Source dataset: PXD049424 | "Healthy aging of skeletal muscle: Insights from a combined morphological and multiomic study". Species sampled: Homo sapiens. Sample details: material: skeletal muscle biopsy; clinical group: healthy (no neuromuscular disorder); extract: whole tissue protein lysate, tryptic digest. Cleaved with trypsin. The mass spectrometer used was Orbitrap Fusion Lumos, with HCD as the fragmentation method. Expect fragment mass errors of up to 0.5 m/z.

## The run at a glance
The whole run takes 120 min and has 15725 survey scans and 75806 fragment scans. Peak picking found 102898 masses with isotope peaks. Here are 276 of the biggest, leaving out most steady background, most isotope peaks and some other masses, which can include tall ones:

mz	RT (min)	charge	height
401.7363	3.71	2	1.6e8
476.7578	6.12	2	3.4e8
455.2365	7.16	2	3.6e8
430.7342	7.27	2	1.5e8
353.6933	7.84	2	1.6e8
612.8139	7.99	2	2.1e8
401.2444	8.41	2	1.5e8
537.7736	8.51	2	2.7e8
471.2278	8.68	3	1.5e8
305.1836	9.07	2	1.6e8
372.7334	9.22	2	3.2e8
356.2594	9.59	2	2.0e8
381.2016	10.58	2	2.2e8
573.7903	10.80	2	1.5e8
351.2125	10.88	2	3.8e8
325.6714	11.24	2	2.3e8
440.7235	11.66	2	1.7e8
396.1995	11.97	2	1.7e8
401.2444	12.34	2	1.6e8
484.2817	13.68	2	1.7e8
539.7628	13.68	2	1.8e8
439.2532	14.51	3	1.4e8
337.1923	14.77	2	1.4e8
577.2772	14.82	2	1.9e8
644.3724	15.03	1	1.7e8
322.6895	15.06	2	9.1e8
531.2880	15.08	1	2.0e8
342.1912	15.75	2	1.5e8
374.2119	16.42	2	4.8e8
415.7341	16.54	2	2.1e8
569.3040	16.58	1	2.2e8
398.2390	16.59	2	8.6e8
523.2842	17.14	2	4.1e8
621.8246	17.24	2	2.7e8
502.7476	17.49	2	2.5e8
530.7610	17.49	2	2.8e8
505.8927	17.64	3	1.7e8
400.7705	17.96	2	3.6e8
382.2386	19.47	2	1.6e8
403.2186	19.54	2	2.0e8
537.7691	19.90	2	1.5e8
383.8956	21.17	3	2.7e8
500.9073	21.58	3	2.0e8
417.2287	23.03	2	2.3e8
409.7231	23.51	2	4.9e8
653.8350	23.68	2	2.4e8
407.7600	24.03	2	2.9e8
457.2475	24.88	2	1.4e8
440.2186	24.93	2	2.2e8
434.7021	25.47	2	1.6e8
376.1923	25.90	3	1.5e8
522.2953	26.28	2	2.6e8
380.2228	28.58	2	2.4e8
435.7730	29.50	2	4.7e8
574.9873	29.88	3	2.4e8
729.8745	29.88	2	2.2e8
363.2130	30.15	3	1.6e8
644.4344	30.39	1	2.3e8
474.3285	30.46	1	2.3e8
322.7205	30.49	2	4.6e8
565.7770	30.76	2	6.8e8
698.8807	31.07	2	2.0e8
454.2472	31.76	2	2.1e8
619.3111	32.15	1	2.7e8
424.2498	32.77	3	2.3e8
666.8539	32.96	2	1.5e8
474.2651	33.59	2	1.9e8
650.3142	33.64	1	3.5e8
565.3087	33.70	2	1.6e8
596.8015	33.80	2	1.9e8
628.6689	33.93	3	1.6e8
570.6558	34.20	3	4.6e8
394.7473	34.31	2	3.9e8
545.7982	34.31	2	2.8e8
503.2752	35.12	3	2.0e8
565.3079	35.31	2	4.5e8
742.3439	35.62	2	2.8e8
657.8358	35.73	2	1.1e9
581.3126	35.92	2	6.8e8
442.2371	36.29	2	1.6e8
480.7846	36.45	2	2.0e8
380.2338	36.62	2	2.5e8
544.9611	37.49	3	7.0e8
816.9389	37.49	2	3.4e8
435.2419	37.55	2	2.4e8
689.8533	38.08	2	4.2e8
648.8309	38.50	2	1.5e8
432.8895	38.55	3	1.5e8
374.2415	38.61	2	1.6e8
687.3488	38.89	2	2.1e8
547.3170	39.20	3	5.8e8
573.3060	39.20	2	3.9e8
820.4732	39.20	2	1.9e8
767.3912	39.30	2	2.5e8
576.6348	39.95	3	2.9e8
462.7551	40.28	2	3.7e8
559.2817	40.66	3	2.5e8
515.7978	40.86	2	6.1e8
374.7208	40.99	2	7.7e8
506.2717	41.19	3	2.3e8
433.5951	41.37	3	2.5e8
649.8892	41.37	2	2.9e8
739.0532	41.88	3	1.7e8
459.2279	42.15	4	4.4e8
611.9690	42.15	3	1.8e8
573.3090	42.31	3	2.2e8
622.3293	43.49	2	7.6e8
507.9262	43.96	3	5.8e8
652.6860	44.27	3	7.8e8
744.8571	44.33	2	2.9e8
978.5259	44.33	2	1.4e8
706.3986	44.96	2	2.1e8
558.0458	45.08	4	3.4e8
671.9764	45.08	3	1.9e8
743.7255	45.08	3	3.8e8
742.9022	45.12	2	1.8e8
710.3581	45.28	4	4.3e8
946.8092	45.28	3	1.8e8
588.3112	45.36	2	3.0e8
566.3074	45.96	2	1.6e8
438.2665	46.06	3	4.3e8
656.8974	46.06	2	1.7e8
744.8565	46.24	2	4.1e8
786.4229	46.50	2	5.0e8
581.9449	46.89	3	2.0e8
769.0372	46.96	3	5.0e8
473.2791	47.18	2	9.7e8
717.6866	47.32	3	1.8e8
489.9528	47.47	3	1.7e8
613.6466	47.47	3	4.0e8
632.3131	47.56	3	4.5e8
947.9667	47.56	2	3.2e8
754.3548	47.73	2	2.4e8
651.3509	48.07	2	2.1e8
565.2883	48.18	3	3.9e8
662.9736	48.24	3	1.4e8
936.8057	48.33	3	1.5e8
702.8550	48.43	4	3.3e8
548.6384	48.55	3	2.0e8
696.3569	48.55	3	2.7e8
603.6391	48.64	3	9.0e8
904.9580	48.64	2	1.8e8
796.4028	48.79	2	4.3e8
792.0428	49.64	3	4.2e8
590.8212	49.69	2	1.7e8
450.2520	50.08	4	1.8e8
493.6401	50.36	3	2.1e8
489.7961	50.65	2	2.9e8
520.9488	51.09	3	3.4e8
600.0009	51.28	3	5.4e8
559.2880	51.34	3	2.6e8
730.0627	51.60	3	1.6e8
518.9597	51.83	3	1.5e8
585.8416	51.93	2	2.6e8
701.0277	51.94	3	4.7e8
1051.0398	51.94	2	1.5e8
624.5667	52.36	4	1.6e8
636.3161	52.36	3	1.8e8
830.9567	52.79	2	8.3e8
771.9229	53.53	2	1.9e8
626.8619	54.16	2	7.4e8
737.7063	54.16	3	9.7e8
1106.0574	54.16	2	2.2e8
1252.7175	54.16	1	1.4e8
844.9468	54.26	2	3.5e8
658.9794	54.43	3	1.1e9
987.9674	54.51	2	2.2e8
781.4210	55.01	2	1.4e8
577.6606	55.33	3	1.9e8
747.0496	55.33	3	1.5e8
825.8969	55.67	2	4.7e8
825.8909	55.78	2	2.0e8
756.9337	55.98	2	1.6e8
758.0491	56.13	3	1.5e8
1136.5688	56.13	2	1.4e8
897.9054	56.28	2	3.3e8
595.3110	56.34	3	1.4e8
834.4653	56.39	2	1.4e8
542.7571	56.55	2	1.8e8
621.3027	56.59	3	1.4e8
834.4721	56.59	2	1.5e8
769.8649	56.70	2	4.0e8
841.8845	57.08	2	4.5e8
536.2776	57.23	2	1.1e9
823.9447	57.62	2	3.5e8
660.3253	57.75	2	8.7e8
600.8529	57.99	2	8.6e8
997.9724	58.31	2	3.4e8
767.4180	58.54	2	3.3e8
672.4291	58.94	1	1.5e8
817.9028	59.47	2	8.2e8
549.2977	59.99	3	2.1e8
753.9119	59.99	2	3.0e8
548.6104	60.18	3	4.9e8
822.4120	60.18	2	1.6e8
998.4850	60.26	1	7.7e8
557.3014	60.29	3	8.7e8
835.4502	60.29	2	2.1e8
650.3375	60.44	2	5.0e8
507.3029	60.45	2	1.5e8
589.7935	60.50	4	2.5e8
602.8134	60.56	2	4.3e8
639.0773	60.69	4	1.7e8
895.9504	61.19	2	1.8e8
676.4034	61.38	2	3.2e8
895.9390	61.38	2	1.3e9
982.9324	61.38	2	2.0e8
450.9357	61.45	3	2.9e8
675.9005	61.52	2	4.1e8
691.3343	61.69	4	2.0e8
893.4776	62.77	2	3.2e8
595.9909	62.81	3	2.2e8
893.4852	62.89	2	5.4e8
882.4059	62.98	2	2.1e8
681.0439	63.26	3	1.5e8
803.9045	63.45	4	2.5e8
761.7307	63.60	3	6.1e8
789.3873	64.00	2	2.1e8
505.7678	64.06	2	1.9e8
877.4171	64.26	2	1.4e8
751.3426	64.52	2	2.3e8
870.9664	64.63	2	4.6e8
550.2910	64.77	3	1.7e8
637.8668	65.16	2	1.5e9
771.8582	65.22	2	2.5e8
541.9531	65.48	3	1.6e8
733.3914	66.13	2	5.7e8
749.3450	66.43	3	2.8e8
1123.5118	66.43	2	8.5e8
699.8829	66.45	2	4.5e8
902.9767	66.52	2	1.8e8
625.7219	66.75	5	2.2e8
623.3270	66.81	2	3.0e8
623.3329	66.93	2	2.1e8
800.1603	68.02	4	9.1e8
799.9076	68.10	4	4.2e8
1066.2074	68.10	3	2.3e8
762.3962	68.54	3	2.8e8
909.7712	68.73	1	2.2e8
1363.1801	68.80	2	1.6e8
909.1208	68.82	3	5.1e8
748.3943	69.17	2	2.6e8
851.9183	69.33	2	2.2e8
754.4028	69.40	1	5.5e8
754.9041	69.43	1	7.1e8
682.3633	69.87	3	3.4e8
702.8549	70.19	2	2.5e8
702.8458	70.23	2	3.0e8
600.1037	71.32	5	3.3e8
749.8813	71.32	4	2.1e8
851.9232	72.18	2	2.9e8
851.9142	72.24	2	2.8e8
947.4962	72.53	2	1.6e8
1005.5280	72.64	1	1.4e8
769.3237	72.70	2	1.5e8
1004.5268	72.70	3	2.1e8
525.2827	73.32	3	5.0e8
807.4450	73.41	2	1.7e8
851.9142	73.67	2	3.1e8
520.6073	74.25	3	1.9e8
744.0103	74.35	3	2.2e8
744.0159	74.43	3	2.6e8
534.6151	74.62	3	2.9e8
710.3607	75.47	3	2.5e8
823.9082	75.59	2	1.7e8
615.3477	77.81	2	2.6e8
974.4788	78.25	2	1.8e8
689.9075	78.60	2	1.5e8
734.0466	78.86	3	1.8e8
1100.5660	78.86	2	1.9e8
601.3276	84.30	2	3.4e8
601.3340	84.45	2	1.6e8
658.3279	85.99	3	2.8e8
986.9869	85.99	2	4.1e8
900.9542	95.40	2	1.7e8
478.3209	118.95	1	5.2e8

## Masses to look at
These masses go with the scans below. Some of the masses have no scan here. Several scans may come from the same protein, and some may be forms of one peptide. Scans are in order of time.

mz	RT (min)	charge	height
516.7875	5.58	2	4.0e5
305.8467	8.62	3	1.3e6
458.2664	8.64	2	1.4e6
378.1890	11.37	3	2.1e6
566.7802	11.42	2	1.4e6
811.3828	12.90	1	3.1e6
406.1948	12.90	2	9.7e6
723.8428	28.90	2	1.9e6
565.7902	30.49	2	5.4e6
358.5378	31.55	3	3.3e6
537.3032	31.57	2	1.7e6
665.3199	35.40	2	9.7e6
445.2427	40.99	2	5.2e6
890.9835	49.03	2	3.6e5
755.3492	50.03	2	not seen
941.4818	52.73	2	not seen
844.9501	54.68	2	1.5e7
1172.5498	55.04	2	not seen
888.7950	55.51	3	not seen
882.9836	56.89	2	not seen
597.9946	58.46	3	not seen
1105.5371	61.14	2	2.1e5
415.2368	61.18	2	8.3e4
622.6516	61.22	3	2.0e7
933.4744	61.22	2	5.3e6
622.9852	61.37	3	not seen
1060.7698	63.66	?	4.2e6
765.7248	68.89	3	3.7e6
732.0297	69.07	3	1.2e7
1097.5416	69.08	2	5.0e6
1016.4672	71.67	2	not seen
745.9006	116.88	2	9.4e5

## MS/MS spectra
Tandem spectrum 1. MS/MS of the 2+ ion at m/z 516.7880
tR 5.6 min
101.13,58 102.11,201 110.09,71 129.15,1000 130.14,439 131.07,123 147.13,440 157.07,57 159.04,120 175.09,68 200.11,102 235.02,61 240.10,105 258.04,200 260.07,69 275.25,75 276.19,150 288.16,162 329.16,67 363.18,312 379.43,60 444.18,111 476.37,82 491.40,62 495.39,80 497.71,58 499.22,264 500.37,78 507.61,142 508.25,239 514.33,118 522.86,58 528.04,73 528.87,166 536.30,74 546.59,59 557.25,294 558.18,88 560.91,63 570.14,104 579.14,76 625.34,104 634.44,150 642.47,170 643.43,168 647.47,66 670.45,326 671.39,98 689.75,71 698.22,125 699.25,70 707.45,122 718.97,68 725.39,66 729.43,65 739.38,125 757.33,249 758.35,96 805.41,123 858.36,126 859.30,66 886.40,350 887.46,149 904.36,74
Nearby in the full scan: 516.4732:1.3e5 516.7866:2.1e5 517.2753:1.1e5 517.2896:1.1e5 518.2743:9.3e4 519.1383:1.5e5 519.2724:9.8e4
Annotation:
ion	m/z
y1	147.13
y2	276.19
y3	363.18
y4	476.37
y7	805.41
b4	444.18
b5	557.25
b6	670.45
b7	757.33
b8	886.40
y2-H2O	258.04
b7-H2O	739.38
a1	129.15
a2	200.11
a7	729.43
precursor-H2O²⁺	507.61
b5 isotope	558.18
b6 isotope	671.39
b7 isotope	758.35
b8 isotope	887.46
Possible identities:
1) RASEIISEK - 99%
From: Nebulin (NEB, P20929)

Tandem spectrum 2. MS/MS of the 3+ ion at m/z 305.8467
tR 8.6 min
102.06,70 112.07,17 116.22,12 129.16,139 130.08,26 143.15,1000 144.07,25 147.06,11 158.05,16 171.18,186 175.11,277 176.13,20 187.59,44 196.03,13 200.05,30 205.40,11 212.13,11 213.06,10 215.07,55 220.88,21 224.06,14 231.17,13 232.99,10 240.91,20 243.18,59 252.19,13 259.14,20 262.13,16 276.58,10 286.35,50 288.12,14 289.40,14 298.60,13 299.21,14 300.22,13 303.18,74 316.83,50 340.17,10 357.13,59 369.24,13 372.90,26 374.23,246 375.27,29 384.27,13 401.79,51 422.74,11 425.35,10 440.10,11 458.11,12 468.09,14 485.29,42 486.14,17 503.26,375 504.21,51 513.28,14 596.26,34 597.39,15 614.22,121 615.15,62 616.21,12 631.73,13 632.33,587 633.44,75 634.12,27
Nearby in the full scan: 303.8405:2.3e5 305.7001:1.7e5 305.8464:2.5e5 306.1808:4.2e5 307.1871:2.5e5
Annotation:
ion	m/z
y1	175.11
y2	303.18
y3	374.23
y3²⁺	187.59
y4	503.26
y5	632.33
y5²⁺	316.83
y7²⁺	401.79
b2	171.18
y4-H2O	485.29
y5-H2O	614.22
a2	143.15
y3 isotope	375.27
y4-H2O isotope	486.14
y4 isotope	504.21
y5-H2O isotope	615.15
y5 isotope	633.44
Possible identities:
1) LGLEEAKR - 99%
From: Nebulin (NEB, P20929)

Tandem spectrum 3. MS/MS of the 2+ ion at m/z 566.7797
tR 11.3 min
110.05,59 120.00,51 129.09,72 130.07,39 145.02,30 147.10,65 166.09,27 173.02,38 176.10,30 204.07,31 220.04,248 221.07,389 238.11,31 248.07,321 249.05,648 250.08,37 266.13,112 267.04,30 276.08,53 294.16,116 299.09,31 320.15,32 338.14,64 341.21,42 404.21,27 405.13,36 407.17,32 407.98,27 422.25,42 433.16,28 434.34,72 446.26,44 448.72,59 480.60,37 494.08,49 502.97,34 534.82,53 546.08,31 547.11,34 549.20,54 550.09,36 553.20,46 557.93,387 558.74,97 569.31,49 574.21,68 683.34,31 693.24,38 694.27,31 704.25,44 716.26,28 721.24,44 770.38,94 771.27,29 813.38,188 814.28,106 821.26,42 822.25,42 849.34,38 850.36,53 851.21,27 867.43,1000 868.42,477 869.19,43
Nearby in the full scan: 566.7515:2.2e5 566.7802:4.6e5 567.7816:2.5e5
Annotation:
ion	m/z
y1	147.10
y2	294.16
y3	422.25
y4	569.31
y6	770.38
y7	867.43
b2	266.13
y1-H2O	129.09
y3-H2O	404.21
y7-H2O	849.34
y7-NH3	850.36
b2-H2O	248.07
b2-NH3	249.05
b4-NH3	433.16
b6-H2O	693.24
a2	238.11
precursor-H2O²⁺	557.93
imm H	110.05
imm F	120.00
y6 isotope	771.27
y7-NH3 isotope	851.21
y7 isotope	868.42
Possible identities:
1) QHPSNFQFK - 99%
From: Nebulin (NEB, P20929)

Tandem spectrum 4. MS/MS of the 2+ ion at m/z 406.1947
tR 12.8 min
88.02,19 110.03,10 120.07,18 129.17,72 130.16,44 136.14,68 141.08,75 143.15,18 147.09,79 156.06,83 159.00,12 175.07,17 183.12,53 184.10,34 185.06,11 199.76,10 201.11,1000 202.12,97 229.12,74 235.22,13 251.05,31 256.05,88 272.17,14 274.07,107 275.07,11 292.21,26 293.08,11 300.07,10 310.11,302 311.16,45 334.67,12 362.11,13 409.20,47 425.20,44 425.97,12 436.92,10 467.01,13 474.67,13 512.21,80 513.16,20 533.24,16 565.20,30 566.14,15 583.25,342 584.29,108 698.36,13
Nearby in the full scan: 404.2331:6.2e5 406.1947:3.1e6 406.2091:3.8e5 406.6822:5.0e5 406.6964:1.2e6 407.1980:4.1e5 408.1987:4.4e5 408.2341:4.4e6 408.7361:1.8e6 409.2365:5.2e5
Annotation:
ion	m/z
y1	147.09
y2	310.11
y3	425.20
y4	512.21
y5	583.25
b2	229.12
y1-H2O	129.17
y5-H2O	565.20
a2	201.11
imm Y	136.14
y4 isotope	513.16
y5-H2O isotope	566.14
y5 isotope	584.29
Possible identities:
1) DIASDYK - 90%
From: Nebulin (NEB, P20929)

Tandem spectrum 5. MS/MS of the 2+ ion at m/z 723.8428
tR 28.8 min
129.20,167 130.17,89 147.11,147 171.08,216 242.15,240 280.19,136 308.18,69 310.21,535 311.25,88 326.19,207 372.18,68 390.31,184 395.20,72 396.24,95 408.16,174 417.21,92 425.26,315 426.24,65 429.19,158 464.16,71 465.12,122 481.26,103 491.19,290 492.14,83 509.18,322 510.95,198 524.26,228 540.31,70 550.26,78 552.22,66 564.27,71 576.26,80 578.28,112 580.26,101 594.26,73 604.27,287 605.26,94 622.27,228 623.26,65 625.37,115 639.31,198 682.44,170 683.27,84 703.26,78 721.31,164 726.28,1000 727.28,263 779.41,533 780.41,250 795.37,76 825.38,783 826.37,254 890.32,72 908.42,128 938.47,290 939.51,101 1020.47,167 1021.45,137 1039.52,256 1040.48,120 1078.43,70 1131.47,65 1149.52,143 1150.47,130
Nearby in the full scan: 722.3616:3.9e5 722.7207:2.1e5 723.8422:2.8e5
Annotation: none
Possible identities: no reliable match

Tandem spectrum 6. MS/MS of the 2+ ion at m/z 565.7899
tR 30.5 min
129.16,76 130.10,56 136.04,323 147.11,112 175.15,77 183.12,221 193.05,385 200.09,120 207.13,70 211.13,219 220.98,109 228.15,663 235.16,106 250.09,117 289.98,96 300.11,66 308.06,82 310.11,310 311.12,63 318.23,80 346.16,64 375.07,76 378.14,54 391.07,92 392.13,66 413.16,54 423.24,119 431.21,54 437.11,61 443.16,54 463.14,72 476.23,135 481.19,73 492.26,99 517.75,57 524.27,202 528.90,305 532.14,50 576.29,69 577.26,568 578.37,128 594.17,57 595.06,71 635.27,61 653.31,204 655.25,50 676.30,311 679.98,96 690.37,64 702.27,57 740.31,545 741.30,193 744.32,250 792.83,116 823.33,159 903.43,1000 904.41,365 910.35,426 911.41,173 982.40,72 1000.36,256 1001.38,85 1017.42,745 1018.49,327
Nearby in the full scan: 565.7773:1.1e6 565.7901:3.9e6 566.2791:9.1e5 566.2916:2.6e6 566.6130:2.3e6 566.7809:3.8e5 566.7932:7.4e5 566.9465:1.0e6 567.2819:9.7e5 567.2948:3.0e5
Annotation:
ion	m/z
y1	147.11
y2	310.11
y3	423.24
y4	524.27
y5	653.31
y6	740.31
y7	903.43
y8	1017.42
b2	228.15
b3	391.07
y1-H2O	129.16
y5-H2O	635.27
y7-H2O²⁺	443.16
y8-NH3	1000.36
b2-NH3	211.13
b6-H2O	690.37
a2	200.09
imm Y	136.04
y6 isotope	741.30
y7 isotope	904.41
y8-NH3 isotope	1001.38
y8 isotope	1018.49
Possible identities:
1) INYSETLYK - 99%
From: Nebulin (NEB, P20929)

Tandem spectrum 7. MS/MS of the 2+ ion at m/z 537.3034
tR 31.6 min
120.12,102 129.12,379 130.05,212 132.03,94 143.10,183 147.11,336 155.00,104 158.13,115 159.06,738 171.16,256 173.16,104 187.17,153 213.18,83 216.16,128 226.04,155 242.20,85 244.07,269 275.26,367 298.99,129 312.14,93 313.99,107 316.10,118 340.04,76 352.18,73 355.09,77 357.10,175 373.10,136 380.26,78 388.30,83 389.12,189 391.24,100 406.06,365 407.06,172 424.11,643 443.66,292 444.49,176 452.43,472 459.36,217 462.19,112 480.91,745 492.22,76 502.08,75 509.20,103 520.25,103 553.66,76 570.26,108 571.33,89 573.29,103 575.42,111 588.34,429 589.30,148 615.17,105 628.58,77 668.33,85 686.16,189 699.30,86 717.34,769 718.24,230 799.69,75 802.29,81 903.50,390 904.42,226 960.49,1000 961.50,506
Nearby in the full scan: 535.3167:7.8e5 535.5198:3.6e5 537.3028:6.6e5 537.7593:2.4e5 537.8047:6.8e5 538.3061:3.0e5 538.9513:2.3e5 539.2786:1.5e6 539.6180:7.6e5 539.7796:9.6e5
Annotation:
ion	m/z
y1	147.11
y2	275.26
y3	388.30
y4	459.36
y5	588.34
y6	717.34
y7	903.50
y7²⁺	452.43
y8	960.49
y8²⁺	480.91
b2	171.16
b3	357.10
b5	615.17
b6	686.16
y1-H2O	129.12
b6-H2O	668.33
a2	143.10
imm W	159.06
y5 isotope	589.30
y6 isotope	718.24
y7 isotope	904.42
y8 isotope	961.50
Possible identities:
1) LGWEEALKK - 99%
From: Nebulin (NEB, P20929)

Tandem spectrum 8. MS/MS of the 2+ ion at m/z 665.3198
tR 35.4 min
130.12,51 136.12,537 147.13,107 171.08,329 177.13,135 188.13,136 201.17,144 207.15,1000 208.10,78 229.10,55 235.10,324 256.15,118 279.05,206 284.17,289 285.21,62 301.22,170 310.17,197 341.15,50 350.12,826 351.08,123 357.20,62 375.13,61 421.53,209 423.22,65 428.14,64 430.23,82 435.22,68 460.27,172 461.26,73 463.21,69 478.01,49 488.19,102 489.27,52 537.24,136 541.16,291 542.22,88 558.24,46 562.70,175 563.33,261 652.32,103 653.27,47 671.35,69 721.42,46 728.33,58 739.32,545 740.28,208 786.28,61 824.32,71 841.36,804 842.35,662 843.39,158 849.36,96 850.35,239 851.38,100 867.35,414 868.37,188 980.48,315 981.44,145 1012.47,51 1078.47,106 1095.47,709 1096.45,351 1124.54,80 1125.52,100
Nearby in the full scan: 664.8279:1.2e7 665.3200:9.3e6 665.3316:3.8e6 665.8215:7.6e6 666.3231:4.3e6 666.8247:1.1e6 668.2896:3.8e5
Annotation:
ion	m/z
y1	147.13
y2	310.17
y3	423.22
y4	537.24
y5	652.32
y6	739.32
y7	867.35
y8	980.48
y9	1095.47
b2	235.10
b3	350.12
b4	463.21
y1-NH3	130.12
y6-H2O	721.42
y7-H2O	849.36
y7-NH3	850.35
y9-NH3	1078.47
a2	207.15
a4	435.22
imm Y	136.12
b3 isotope	351.08
y5 isotope	653.27
y6 isotope	740.28
y7-NH3 isotope	851.38
y7 isotope	868.37
y8 isotope	981.44
y9 isotope	1096.45
Possible identities:
1) AYDLQSDNLYK - 50%
2) AYDLQSDNIYK - 50%
From: Nebulin (NEB, P20929)

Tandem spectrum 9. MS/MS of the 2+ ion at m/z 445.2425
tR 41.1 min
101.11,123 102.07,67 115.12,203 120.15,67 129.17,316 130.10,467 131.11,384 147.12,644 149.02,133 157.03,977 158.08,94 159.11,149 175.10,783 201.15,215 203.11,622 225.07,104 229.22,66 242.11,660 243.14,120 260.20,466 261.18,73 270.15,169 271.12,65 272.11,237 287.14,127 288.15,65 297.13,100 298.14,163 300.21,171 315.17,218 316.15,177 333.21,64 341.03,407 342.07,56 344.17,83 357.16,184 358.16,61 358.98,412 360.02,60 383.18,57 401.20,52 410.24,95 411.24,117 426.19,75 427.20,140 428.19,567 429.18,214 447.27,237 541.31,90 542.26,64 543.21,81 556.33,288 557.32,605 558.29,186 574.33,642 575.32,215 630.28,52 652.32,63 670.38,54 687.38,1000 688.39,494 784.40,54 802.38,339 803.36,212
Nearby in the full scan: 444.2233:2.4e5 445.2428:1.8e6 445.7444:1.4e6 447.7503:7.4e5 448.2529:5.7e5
Annotation:
ion	m/z
y1	147.12
y2	260.20
y4	574.33
y5	687.38
y5²⁺	344.17
y6	802.38
b2	203.11
b3	316.15
b5	630.28
y1-H2O	129.17
y2-H2O	242.11
y3-H2O	428.19
y4-H2O	556.33
y5-NH3	670.38
y6-H2O	784.40
b3-H2O	298.14
b4-H2O	426.19
b4-NH3	427.20
a2	175.10
imm W	159.11
y3-H2O isotope	429.18
y4 isotope	575.32
y5 isotope	688.39
y6 isotope	803.36
Possible identities:
1) SDLQWLK - 95%
From: Nebulin (NEB, P20929)

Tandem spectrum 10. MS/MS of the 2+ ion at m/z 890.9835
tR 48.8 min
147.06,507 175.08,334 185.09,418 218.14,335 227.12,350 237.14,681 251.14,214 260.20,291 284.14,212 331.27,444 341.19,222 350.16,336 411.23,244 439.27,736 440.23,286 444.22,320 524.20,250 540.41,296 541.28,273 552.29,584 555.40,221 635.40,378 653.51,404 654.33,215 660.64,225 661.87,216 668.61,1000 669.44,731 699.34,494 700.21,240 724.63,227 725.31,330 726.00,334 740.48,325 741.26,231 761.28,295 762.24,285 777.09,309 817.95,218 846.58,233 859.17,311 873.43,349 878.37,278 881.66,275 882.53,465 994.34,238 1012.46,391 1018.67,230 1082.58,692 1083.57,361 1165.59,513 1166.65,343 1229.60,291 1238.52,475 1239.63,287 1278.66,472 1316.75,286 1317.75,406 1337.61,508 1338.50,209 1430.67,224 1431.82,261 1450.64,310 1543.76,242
Annotation:
ion	m/z
y1	147.06
y2	218.14
y3	331.27
y4	444.22
y10	1082.58
y11	1229.60
y13²⁺	740.48
b4	439.27
b5	552.29
b6	699.34
b9	1012.46
b10²⁺	555.40
b11	1238.52
b12	1337.61
b13	1450.64
b13²⁺	726.00
b15²⁺	817.95
b2-H2O	185.09
b3-H2O	284.14
a2	175.08
a4	411.23
a5	524.20
b4 isotope	440.23
b6 isotope	700.21
y10 isotope	1083.57
b11 isotope	1239.63
b12 isotope	1338.50
Possible identities:
1) TTVHIM(ox)PDTPEVLLAK - 99%
From: Nebulin (NEB, P20929)

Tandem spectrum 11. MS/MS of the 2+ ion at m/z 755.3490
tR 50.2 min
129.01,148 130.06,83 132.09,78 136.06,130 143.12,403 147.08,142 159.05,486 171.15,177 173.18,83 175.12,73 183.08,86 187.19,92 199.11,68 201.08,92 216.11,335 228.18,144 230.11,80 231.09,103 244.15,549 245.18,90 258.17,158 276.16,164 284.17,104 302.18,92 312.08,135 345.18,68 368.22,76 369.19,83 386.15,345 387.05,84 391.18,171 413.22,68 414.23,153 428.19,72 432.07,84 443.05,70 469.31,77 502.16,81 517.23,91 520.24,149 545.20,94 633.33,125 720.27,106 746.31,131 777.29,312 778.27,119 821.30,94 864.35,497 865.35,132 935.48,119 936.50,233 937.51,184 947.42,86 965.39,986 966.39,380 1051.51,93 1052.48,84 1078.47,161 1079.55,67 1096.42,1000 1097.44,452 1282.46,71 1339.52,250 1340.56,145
Annotation:
ion	m/z
y1	147.08
y2	276.16
y3	391.18
y4	520.24
y5	633.33
y6	720.27
y7	777.29
y8	864.35
y9	965.39
y10	1096.42
y11	1282.46
y12	1339.52
b2	171.15
b3	228.18
b4	414.23
b5	545.20
y1-H2O	129.01
y2-H2O	258.17
y4-H2O	502.16
y9-H2O	947.42
y10-H2O	1078.47
a2	143.12
a4	386.15
a5	517.23
precursor-H2O²⁺	746.31
imm W	159.05
y7 isotope	778.27
y8 isotope	865.35
y9 isotope	966.39
y10-H2O isotope	1079.55
y10 isotope	1097.44
y12 isotope	1340.56
Possible identities:
1) GIGWMTSGSLEDEK - 99%
From: Nebulin (NEB, P20929)

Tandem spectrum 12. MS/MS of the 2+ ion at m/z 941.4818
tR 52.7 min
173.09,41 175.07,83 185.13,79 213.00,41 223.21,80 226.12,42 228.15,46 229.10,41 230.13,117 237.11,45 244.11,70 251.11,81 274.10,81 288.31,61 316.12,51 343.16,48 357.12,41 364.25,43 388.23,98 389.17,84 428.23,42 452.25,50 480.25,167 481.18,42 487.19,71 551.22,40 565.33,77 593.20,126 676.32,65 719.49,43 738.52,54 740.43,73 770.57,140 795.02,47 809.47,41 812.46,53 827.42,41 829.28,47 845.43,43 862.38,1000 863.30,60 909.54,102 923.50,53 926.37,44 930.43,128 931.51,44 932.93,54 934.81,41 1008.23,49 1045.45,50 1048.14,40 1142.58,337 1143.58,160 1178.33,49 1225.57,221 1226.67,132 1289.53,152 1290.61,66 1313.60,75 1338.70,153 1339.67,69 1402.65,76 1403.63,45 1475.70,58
Annotation:
ion	m/z
y1	175.07
y7	829.28
y8	930.43
y9	1045.45
y10	1142.58
y11	1289.53
y12	1402.65
y13²⁺	770.57
b2	230.13
b3	343.16
b4	480.25
b5	593.20
b6	740.43
y2-H2O	228.15
y7-NH3	812.46
b2-NH3	213.00
a4	452.25
a5	565.33
a7	809.47
b4 isotope	481.18
y8 isotope	931.51
y10 isotope	1143.58
y11 isotope	1290.61
y12 isotope	1403.63
Possible identities:
1) TQIHIM(ox)PDTPEIMLAR - 99%
From: Nebulin (NEB, P20929)

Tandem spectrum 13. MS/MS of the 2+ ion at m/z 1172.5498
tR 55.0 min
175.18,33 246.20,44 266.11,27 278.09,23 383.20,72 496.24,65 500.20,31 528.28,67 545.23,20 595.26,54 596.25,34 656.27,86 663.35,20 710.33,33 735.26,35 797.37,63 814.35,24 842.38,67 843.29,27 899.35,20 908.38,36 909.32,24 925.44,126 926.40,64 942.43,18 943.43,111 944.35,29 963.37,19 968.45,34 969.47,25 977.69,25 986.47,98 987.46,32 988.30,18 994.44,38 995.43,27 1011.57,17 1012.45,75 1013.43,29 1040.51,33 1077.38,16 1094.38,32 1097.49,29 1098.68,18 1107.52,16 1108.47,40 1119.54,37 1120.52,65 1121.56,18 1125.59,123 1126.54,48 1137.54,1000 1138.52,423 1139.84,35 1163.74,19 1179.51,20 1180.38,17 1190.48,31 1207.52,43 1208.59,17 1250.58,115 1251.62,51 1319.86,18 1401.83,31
Annotation:
ion	m/z
y1	175.18
y2	246.20
y3	383.20
y4	496.24
y5	595.26
y6	710.33
y7	797.37
y9	1040.51
y10	1137.54
y11	1250.58
b2	278.09
b4	528.28
b5	656.27
b6	842.38
b7	943.43
b8	1094.38
b9	1207.52
y8-NH3	908.38
y10-H2O	1119.54
y10-NH3	1120.52
b8-NH3	1077.38
b9-NH3	1190.48
a4	500.20
a6	814.35
y8 or b7-H2O	925.44
b6 isotope	843.29
y8-NH3 isotope	909.32
b7 isotope	944.35
y10-NH3 isotope	1121.56
y10 isotope	1138.52
b9 isotope	1208.59
y11 isotope	1251.62
Possible identities:
1) NYLHQWTC(triox)LPDQSDVIHAR - 90%
From: Nebulin (NEB, P20929)

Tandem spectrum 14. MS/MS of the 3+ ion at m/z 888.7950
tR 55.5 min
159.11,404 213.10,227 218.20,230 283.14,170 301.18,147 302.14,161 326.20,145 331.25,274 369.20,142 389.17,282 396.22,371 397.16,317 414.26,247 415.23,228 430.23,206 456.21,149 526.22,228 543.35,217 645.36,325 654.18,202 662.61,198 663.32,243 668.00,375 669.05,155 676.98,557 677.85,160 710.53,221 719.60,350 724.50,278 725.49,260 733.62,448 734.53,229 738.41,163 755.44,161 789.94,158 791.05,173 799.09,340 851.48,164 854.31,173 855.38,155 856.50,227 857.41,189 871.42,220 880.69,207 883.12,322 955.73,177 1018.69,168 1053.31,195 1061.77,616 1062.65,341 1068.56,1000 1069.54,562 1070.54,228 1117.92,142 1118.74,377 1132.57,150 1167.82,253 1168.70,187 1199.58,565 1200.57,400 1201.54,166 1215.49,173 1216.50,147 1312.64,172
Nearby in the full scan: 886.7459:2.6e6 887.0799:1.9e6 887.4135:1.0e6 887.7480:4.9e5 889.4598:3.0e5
Annotation:
ion	m/z
y2	218.20
y3	331.25
y4	430.23
y5	543.35
y7	755.44
y8	856.50
y10	1068.56
y11	1199.58
y12	1312.64
b11²⁺	676.98
b12²⁺	733.62
b13²⁺	799.09
b16²⁺	955.73
b18²⁺	1061.77
b19²⁺	1117.92
b20²⁺	1167.82
y7-NH3	738.41
b3-H2O	369.20
b11-H2O²⁺	668.00
b12-H2O²⁺	724.50
b13-H2O²⁺	789.94
precursor-H2O³⁺	883.12
imm W	159.11
y10 isotope	1069.54
y11 isotope	1200.57
Possible identities:
1) EAWDKDKTQIHIMPDTPDIVLAK - 90%
From: Nebulin (NEB, P20929)

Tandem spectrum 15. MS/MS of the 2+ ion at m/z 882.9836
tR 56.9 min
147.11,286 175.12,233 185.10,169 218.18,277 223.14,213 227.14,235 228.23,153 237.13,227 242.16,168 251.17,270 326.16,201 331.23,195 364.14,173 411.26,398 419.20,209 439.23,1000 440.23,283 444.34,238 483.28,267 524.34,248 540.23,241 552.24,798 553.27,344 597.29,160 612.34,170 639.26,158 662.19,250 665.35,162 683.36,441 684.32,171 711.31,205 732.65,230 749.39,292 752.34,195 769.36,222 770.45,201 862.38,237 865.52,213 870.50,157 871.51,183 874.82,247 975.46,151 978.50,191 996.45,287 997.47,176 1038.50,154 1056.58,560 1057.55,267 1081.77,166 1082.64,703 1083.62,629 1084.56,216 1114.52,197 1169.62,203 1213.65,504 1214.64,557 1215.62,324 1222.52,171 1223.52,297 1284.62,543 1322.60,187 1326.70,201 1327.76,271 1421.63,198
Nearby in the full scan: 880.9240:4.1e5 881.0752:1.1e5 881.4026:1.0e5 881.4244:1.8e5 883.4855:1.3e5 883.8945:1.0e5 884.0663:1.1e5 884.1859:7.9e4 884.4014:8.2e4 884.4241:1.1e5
Relative to scan 10, the neutral mass is about 16.00 Da lighter. The peaks in common include that scan's b4, b5, y1, y2, y3, y4 and y10. Moved by the same mass, divided by the ion's charge: scan 10's b6 to 683.36, b9 to 996.45, b11 to 1222.52, y11 to 1213.65, y13²⁺ to 732.65.
Annotation:
ion	m/z
y1	147.11
y2	218.18
y3	331.23
y4	444.34
y7	769.36
y8	870.50
y10	1082.64
y11	1213.65
y12	1326.70
y13²⁺	732.65
b4	439.23
b5	552.24
b6	683.36
b9	996.45
b11	1222.52
b2-H2O	185.10
b6-H2O	665.35
b9-H2O	978.50
a2	175.12
a4	411.26
a5	524.34
b4 isotope	440.23
b5 isotope	553.27
b6 isotope	684.32
b9 isotope	997.47
Possible identities:
1) TTVHIMPDTPEVLLAK - 99%
From: Nebulin (NEB, P20929)

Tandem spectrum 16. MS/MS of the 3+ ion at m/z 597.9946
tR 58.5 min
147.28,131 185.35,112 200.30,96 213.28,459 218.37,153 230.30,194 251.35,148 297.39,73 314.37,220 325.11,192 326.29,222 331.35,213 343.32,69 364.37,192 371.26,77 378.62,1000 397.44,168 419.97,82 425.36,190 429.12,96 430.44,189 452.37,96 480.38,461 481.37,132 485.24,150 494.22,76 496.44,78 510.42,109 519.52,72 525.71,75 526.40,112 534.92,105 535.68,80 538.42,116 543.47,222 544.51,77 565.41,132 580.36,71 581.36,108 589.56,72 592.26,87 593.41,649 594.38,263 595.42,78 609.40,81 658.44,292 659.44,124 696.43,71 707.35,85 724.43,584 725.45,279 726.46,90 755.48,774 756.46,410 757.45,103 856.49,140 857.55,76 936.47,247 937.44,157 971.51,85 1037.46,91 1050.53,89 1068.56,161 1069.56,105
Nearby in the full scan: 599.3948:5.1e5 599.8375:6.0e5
Compared with scan 14, the neutral mass is about 872.40 Da lighter. Shared peaks include scan 14's y2, y3, y4, y5, y7, y8 and y10. Moved by the same mass, divided by the ion's charge: that scan's b12²⁺ to 297.39 (b5²⁺ here), b16²⁺ to 519.52 (b9²⁺ here).
Annotation:
ion	m/z
y1	147.28
y2	218.37
y3	331.35
y4	430.44
y5	543.47
y6	658.44
y7	755.48
y7²⁺	378.62
y8	856.49
y8²⁺	429.12
y9	971.51
y10	1068.56
y10²⁺	534.92
b2	230.30
b3	343.32
b4	480.38
b5	593.41
b5²⁺	297.39
b6	724.43
b8	936.47
b9	1037.46
b9²⁺	519.52
y2-H2O	200.30
y3-NH3	314.37
b2-NH3	213.28
b3-NH3	326.29
b6-NH3	707.35
b9-H2O²⁺	510.42
a4	452.37
a5	565.41
a6	696.43
precursor-H2O³⁺	592.26
b4 isotope	481.37
y5 isotope	544.51
b5 isotope	594.38
y6 isotope	659.44
y7 isotope	756.46
y8 isotope	857.55
b8 isotope	937.44
y10 isotope	1069.56
Possible identities:
1) TQIHIMPDTPDIVLAK - 99%
From: Nebulin (NEB, P20929)

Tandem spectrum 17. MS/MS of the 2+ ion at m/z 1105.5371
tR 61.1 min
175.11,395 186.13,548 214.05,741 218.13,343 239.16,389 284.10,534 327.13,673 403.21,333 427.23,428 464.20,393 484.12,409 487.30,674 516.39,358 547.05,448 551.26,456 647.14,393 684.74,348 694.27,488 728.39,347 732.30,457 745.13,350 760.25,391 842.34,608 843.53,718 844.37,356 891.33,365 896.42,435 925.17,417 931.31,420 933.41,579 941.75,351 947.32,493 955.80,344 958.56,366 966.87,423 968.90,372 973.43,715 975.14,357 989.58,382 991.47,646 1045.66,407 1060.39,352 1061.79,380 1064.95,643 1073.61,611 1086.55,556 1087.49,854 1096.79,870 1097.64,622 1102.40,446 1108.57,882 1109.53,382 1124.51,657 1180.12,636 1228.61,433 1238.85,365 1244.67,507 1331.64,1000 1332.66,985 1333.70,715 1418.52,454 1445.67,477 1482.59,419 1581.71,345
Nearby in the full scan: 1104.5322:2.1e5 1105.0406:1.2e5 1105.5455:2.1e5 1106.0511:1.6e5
Annotation:
ion	m/z
y2	218.13
y6	694.27
y10	1124.51
y12²⁺	684.74
y13	1482.59
b2	214.05
b3	327.13
b4	464.20
b6	728.39
b7	842.34
b8	973.43
b9	1086.55
a2	186.13
precursor-H2O²⁺	1096.79
Possible identities:
1) NVIHTYNMLPDAM(ox)SFELAK - 75%
2) NVIHTYNM(ox)LPDAMSFELAK - 25%
From: Nebulin (NEB, P20929)

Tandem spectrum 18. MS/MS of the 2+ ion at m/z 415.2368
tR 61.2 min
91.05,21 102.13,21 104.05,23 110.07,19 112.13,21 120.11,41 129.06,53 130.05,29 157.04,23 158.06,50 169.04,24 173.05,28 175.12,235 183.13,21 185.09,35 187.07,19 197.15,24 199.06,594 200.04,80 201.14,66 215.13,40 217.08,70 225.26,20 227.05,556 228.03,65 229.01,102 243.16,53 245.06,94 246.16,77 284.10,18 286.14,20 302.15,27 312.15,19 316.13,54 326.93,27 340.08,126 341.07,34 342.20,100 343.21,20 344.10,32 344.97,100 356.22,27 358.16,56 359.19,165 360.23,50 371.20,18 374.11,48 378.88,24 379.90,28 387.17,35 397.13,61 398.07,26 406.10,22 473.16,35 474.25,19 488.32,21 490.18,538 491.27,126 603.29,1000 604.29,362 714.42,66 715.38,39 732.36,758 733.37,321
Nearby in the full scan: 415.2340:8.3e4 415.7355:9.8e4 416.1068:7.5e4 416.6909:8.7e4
Annotation:
ion	m/z
y1	175.12
y2	246.16
y3	359.19
y4	490.18
y5	603.29
y5²⁺	302.15
y6	732.36
b2	227.05
b3	340.08
y1-H2O	157.04
y1-NH3	158.06
y2-NH3	229.01
y3-NH3	342.20
y4-NH3	473.16
y6-H2O	714.42
a2	199.06
a3	312.15
imm M	104.05
y3 isotope	360.23
y4 isotope	491.27
y5 isotope	604.29
y6 isotope	733.37
Possible identities:
1) PEIMLAR - 90%
From: Nebulin (NEB, P20929)

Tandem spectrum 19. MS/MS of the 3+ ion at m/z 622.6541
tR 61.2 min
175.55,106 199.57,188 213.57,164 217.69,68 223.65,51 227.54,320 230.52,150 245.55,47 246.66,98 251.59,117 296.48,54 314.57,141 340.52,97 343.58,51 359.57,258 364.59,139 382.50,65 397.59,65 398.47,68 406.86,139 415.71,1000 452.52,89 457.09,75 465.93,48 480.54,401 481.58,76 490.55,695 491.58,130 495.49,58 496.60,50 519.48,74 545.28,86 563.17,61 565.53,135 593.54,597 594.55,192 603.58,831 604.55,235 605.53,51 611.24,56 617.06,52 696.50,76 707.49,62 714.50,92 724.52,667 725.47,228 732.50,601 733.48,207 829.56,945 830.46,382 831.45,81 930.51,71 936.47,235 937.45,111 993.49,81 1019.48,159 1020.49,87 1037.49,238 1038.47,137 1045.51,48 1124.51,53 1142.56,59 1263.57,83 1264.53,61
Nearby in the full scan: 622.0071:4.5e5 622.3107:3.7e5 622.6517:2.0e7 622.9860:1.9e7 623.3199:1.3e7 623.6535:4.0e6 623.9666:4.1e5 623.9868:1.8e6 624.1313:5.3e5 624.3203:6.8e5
Compared with scan 12, the neutral mass is about 16.01 Da lighter. Recurring here: that scan's b2, b3, b4, b5, y1, y7 and y8. Moved by the same mass: that scan's b6 to 724.52.
Annotation:
ion	m/z
y1	175.55
y3	359.57
y4	490.55
y5	603.58
y6	732.50
y7	829.56
y7²⁺	415.71
y8	930.51
y8²⁺	465.93
b2	230.52
b3	343.58
b4	480.54
b5	593.54
b6	724.52
b8	936.47
b9	1037.49
b9²⁺	519.48
b11	1263.57
y6-H2O	714.50
y8-H2O²⁺	457.09
y10-H2O²⁺	563.17
b6-NH3	707.49
a4	452.52
a5	565.53
a6	696.50
precursor-H2O³⁺	617.06
b4 isotope	481.58
y4 isotope	491.58
b5 isotope	594.55
y5 isotope	604.55
b6 isotope	725.47
y6 isotope	733.48
y7 isotope	830.46
b8 isotope	937.45
b9 isotope	1038.47
b11 isotope	1264.53
Possible identities:
1) TQIHIMPDTPEIMLAR - 90%
From: Nebulin (NEB, P20929)

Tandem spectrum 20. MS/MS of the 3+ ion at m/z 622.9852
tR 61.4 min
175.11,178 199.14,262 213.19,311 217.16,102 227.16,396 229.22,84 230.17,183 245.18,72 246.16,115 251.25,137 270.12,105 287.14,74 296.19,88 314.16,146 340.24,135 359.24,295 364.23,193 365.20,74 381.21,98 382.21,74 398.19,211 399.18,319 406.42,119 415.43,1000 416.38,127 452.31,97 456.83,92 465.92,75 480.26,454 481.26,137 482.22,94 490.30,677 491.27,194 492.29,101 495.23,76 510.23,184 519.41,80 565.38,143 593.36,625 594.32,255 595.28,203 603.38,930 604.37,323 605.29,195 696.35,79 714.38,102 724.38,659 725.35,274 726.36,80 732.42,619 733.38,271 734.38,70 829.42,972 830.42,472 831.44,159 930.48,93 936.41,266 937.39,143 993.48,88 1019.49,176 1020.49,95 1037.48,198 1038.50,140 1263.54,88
Annotation:
ion	m/z
y1	175.11
y2	246.16
y3	359.24
y4	490.30
y5	603.38
y6	732.42
y7	829.42
y7²⁺	415.43
y8	930.48
y8²⁺	465.92
b2	230.17
b4	480.26
b5	593.36
b6	724.38
b8	936.41
b9	1037.48
b9²⁺	519.41
b11	1263.54
y2-NH3	229.22
y6-H2O	714.38
y8-H2O²⁺	456.83
b9-H2O	1019.49
b9-H2O²⁺	510.23
a4	452.31
a5	565.38
a6	696.35
b4 isotope	481.26
y4 isotope	491.27
b5 isotope	594.32
y5 isotope	604.37
b6 isotope	725.35
y6 isotope	733.38
y7 isotope	830.42
b8 isotope	937.39
b9-H2O isotope	1020.49
b9 isotope	1038.50
Possible identities:
1) TQIHIMPDTPEIMLAR with an M+1 precursor - 80%
2) something else - 20%
From: Nebulin (NEB, P20929), if the peptide is right

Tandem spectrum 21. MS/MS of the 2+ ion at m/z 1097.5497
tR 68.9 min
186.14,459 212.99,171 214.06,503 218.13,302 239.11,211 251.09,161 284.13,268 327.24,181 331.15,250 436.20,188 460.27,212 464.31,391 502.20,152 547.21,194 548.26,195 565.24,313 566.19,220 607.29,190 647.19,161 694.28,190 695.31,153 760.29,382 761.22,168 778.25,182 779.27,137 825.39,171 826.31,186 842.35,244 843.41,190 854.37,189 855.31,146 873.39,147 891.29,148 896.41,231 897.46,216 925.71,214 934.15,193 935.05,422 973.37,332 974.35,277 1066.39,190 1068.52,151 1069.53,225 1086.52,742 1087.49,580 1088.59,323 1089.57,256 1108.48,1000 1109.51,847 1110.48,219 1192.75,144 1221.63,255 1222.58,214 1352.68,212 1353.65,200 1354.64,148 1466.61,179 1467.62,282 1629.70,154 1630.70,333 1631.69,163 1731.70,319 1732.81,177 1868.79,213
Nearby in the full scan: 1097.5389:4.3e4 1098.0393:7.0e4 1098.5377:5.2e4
Annotation:
ion	m/z
y2	218.13
y3	331.15
y4	460.27
y5	607.29
y6	694.28
y7	825.39
y8	896.41
y10	1108.48
y11	1221.63
y12	1352.68
y13	1466.61
y14	1629.70
b2	214.06
b3	327.24
b4	464.31
b5	565.24
b7	842.35
b8	973.37
b9	1086.52
b5-H2O	547.21
b5-NH3	548.26
b9-H2O	1068.52
b9-NH3	1069.53
a2	186.14
a4	436.20
b9 isotope	1087.49
y10 isotope	1109.51
y11 isotope	1222.58
y12 isotope	1353.65
Possible identities:
1) NVIHTYNMLPDAMSFELAK - 90%
From: Nebulin (NEB, P20929)

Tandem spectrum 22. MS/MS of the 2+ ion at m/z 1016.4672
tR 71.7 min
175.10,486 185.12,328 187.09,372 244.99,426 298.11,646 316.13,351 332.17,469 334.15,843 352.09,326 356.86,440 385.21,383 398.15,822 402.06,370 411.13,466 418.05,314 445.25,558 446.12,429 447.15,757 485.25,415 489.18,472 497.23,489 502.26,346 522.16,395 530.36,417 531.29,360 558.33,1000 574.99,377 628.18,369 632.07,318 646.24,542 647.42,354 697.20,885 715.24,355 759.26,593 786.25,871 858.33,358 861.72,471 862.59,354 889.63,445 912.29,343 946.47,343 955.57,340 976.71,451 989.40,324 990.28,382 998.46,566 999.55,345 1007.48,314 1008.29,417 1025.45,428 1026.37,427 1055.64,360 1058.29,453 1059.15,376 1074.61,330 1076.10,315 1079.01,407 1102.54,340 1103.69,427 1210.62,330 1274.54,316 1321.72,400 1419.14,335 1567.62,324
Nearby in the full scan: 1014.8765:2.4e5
Annotation:
ion	m/z
y3	332.17
y5	574.99
y6	646.24
y7	759.26
y8	858.33
y9	989.40
y10	1103.69
y12	1321.72
y14	1567.62
b3	352.09
y6-H2O	628.18
b3-H2O	334.15
b4-H2O	447.15
precursor-H2O²⁺	1007.48
Possible identities:
1) YSTLMDSMNMVLAQ(deam)NNAK - 60%
2) YSTLMDSMNMVLAQN(deam)NAK - 35%
From: Nebulin (NEB, P20929)

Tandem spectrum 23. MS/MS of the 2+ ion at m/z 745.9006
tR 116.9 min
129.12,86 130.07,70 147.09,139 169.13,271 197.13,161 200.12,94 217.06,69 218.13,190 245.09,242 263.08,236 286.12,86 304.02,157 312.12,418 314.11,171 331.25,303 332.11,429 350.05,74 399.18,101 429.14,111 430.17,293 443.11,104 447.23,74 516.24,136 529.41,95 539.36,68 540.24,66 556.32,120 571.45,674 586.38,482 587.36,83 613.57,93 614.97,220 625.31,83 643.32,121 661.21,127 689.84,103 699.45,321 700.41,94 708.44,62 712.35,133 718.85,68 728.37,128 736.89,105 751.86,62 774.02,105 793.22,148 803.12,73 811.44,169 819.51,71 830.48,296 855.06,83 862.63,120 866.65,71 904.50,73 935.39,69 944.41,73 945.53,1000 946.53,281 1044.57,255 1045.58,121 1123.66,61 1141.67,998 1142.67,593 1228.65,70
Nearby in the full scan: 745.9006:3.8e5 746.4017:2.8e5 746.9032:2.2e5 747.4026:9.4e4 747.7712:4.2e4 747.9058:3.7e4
Annotation:
ion	m/z
y1	147.09
y2	218.13
y3	331.25
y5	529.41
y6	586.38
y7	699.45
y8	830.48
y9	945.53
y10	1044.57
y11	1141.67
y11²⁺	571.45
y12	1228.65
y12²⁺	614.97
b2	263.08
b3	350.05
b4	447.23
b6	661.21
y1-H2O	129.12
y2-H2O	200.12
y3-NH3	314.11
y11-H2O	1123.66
b2-H2O	245.09
b3-H2O	332.11
b4-H2O	429.14
b6-H2O	643.32
b9-H2O	944.41
y4 or b4-NH3	430.17
precursor-H2O²⁺	736.89
y6 isotope	587.36
y7 isotope	700.41
y9 isotope	946.53
y10 isotope	1045.58
y11 isotope	1142.67
Possible identities:
1) (fo)-FSSPVDMLGVVLAK - 85%
2) something else - 15%
From: Nebulin (NEB, P20929)

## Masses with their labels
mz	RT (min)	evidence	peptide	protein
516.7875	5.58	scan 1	RASEIISEK	NEB
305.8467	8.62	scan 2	LGLEEAKR	NEB
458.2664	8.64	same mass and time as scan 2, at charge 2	LGLEEAKR	NEB
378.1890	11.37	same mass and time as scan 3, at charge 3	QHPSNFQFK	NEB
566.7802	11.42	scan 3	QHPSNFQFK	NEB
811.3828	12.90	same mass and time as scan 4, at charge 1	DIASDYK	NEB
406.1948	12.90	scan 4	DIASDYK	NEB
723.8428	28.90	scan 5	no label	-
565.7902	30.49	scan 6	INYSETLYK	NEB
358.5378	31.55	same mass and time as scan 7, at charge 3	LGWEEALKK	NEB
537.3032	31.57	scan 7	LGWEEALKK	NEB
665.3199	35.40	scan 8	AYDLQSDNLYK (I or L uncertain)	NEB
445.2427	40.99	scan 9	SDLQWLK	NEB
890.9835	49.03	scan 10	TTVHIM(ox)PDTPEVLLAK	NEB
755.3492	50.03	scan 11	GIGWMTSGSLEDEK	NEB
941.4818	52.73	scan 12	TQIHIM(ox)PDTPEIMLAR	NEB
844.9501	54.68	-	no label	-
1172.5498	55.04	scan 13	NYLHQWTC(triox)LPDQSDVIHAR	NEB
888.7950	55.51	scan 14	EAWDKDKTQIHIMPDTPDIVLAK	NEB
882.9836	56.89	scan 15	TTVHIMPDTPEVLLAK	NEB
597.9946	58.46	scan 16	TQIHIMPDTPDIVLAK	NEB
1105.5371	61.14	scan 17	NVIHTYNMLPDAM(ox)SFELAK (site uncertain)	NEB
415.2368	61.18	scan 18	PEIMLAR	NEB
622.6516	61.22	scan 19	TQIHIMPDTPEIMLAR	NEB
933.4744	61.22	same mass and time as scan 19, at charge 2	TQIHIMPDTPEIMLAR	NEB
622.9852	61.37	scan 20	TQIHIMPDTPEIMLAR with an M+1 precursor (uncertain)	NEB, if the peptide is right
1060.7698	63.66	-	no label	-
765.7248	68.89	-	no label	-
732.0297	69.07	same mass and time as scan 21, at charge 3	NVIHTYNMLPDAMSFELAK	NEB
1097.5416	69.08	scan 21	NVIHTYNMLPDAMSFELAK	NEB
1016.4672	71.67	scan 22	YSTLMDSMNMVLAQ(deam)NNAK (site uncertain)	NEB
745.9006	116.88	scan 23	(fo)-FSSPVDMLGVVLAK	NEB

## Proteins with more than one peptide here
- Scans 1, 2, 3, 4, 6, 7, 8, 9, 10, 11, 12, 13, 14, 15, 16, 17, 18, 19, 21, 22 and 23: 18 peptides of Nebulin (NEB, P20929). These scans cover residues 1813-1819, 1895-1913, 1969-1986, 2206-2214, 2274-2282, 2357-2370, 2437-2445, 2482-2504, 2626-2644, 2646-2677, 2732-2747, 2760-2767, 2975-2990 and 3237-3245 of its 8525 residues. Scan 20 may belong here too.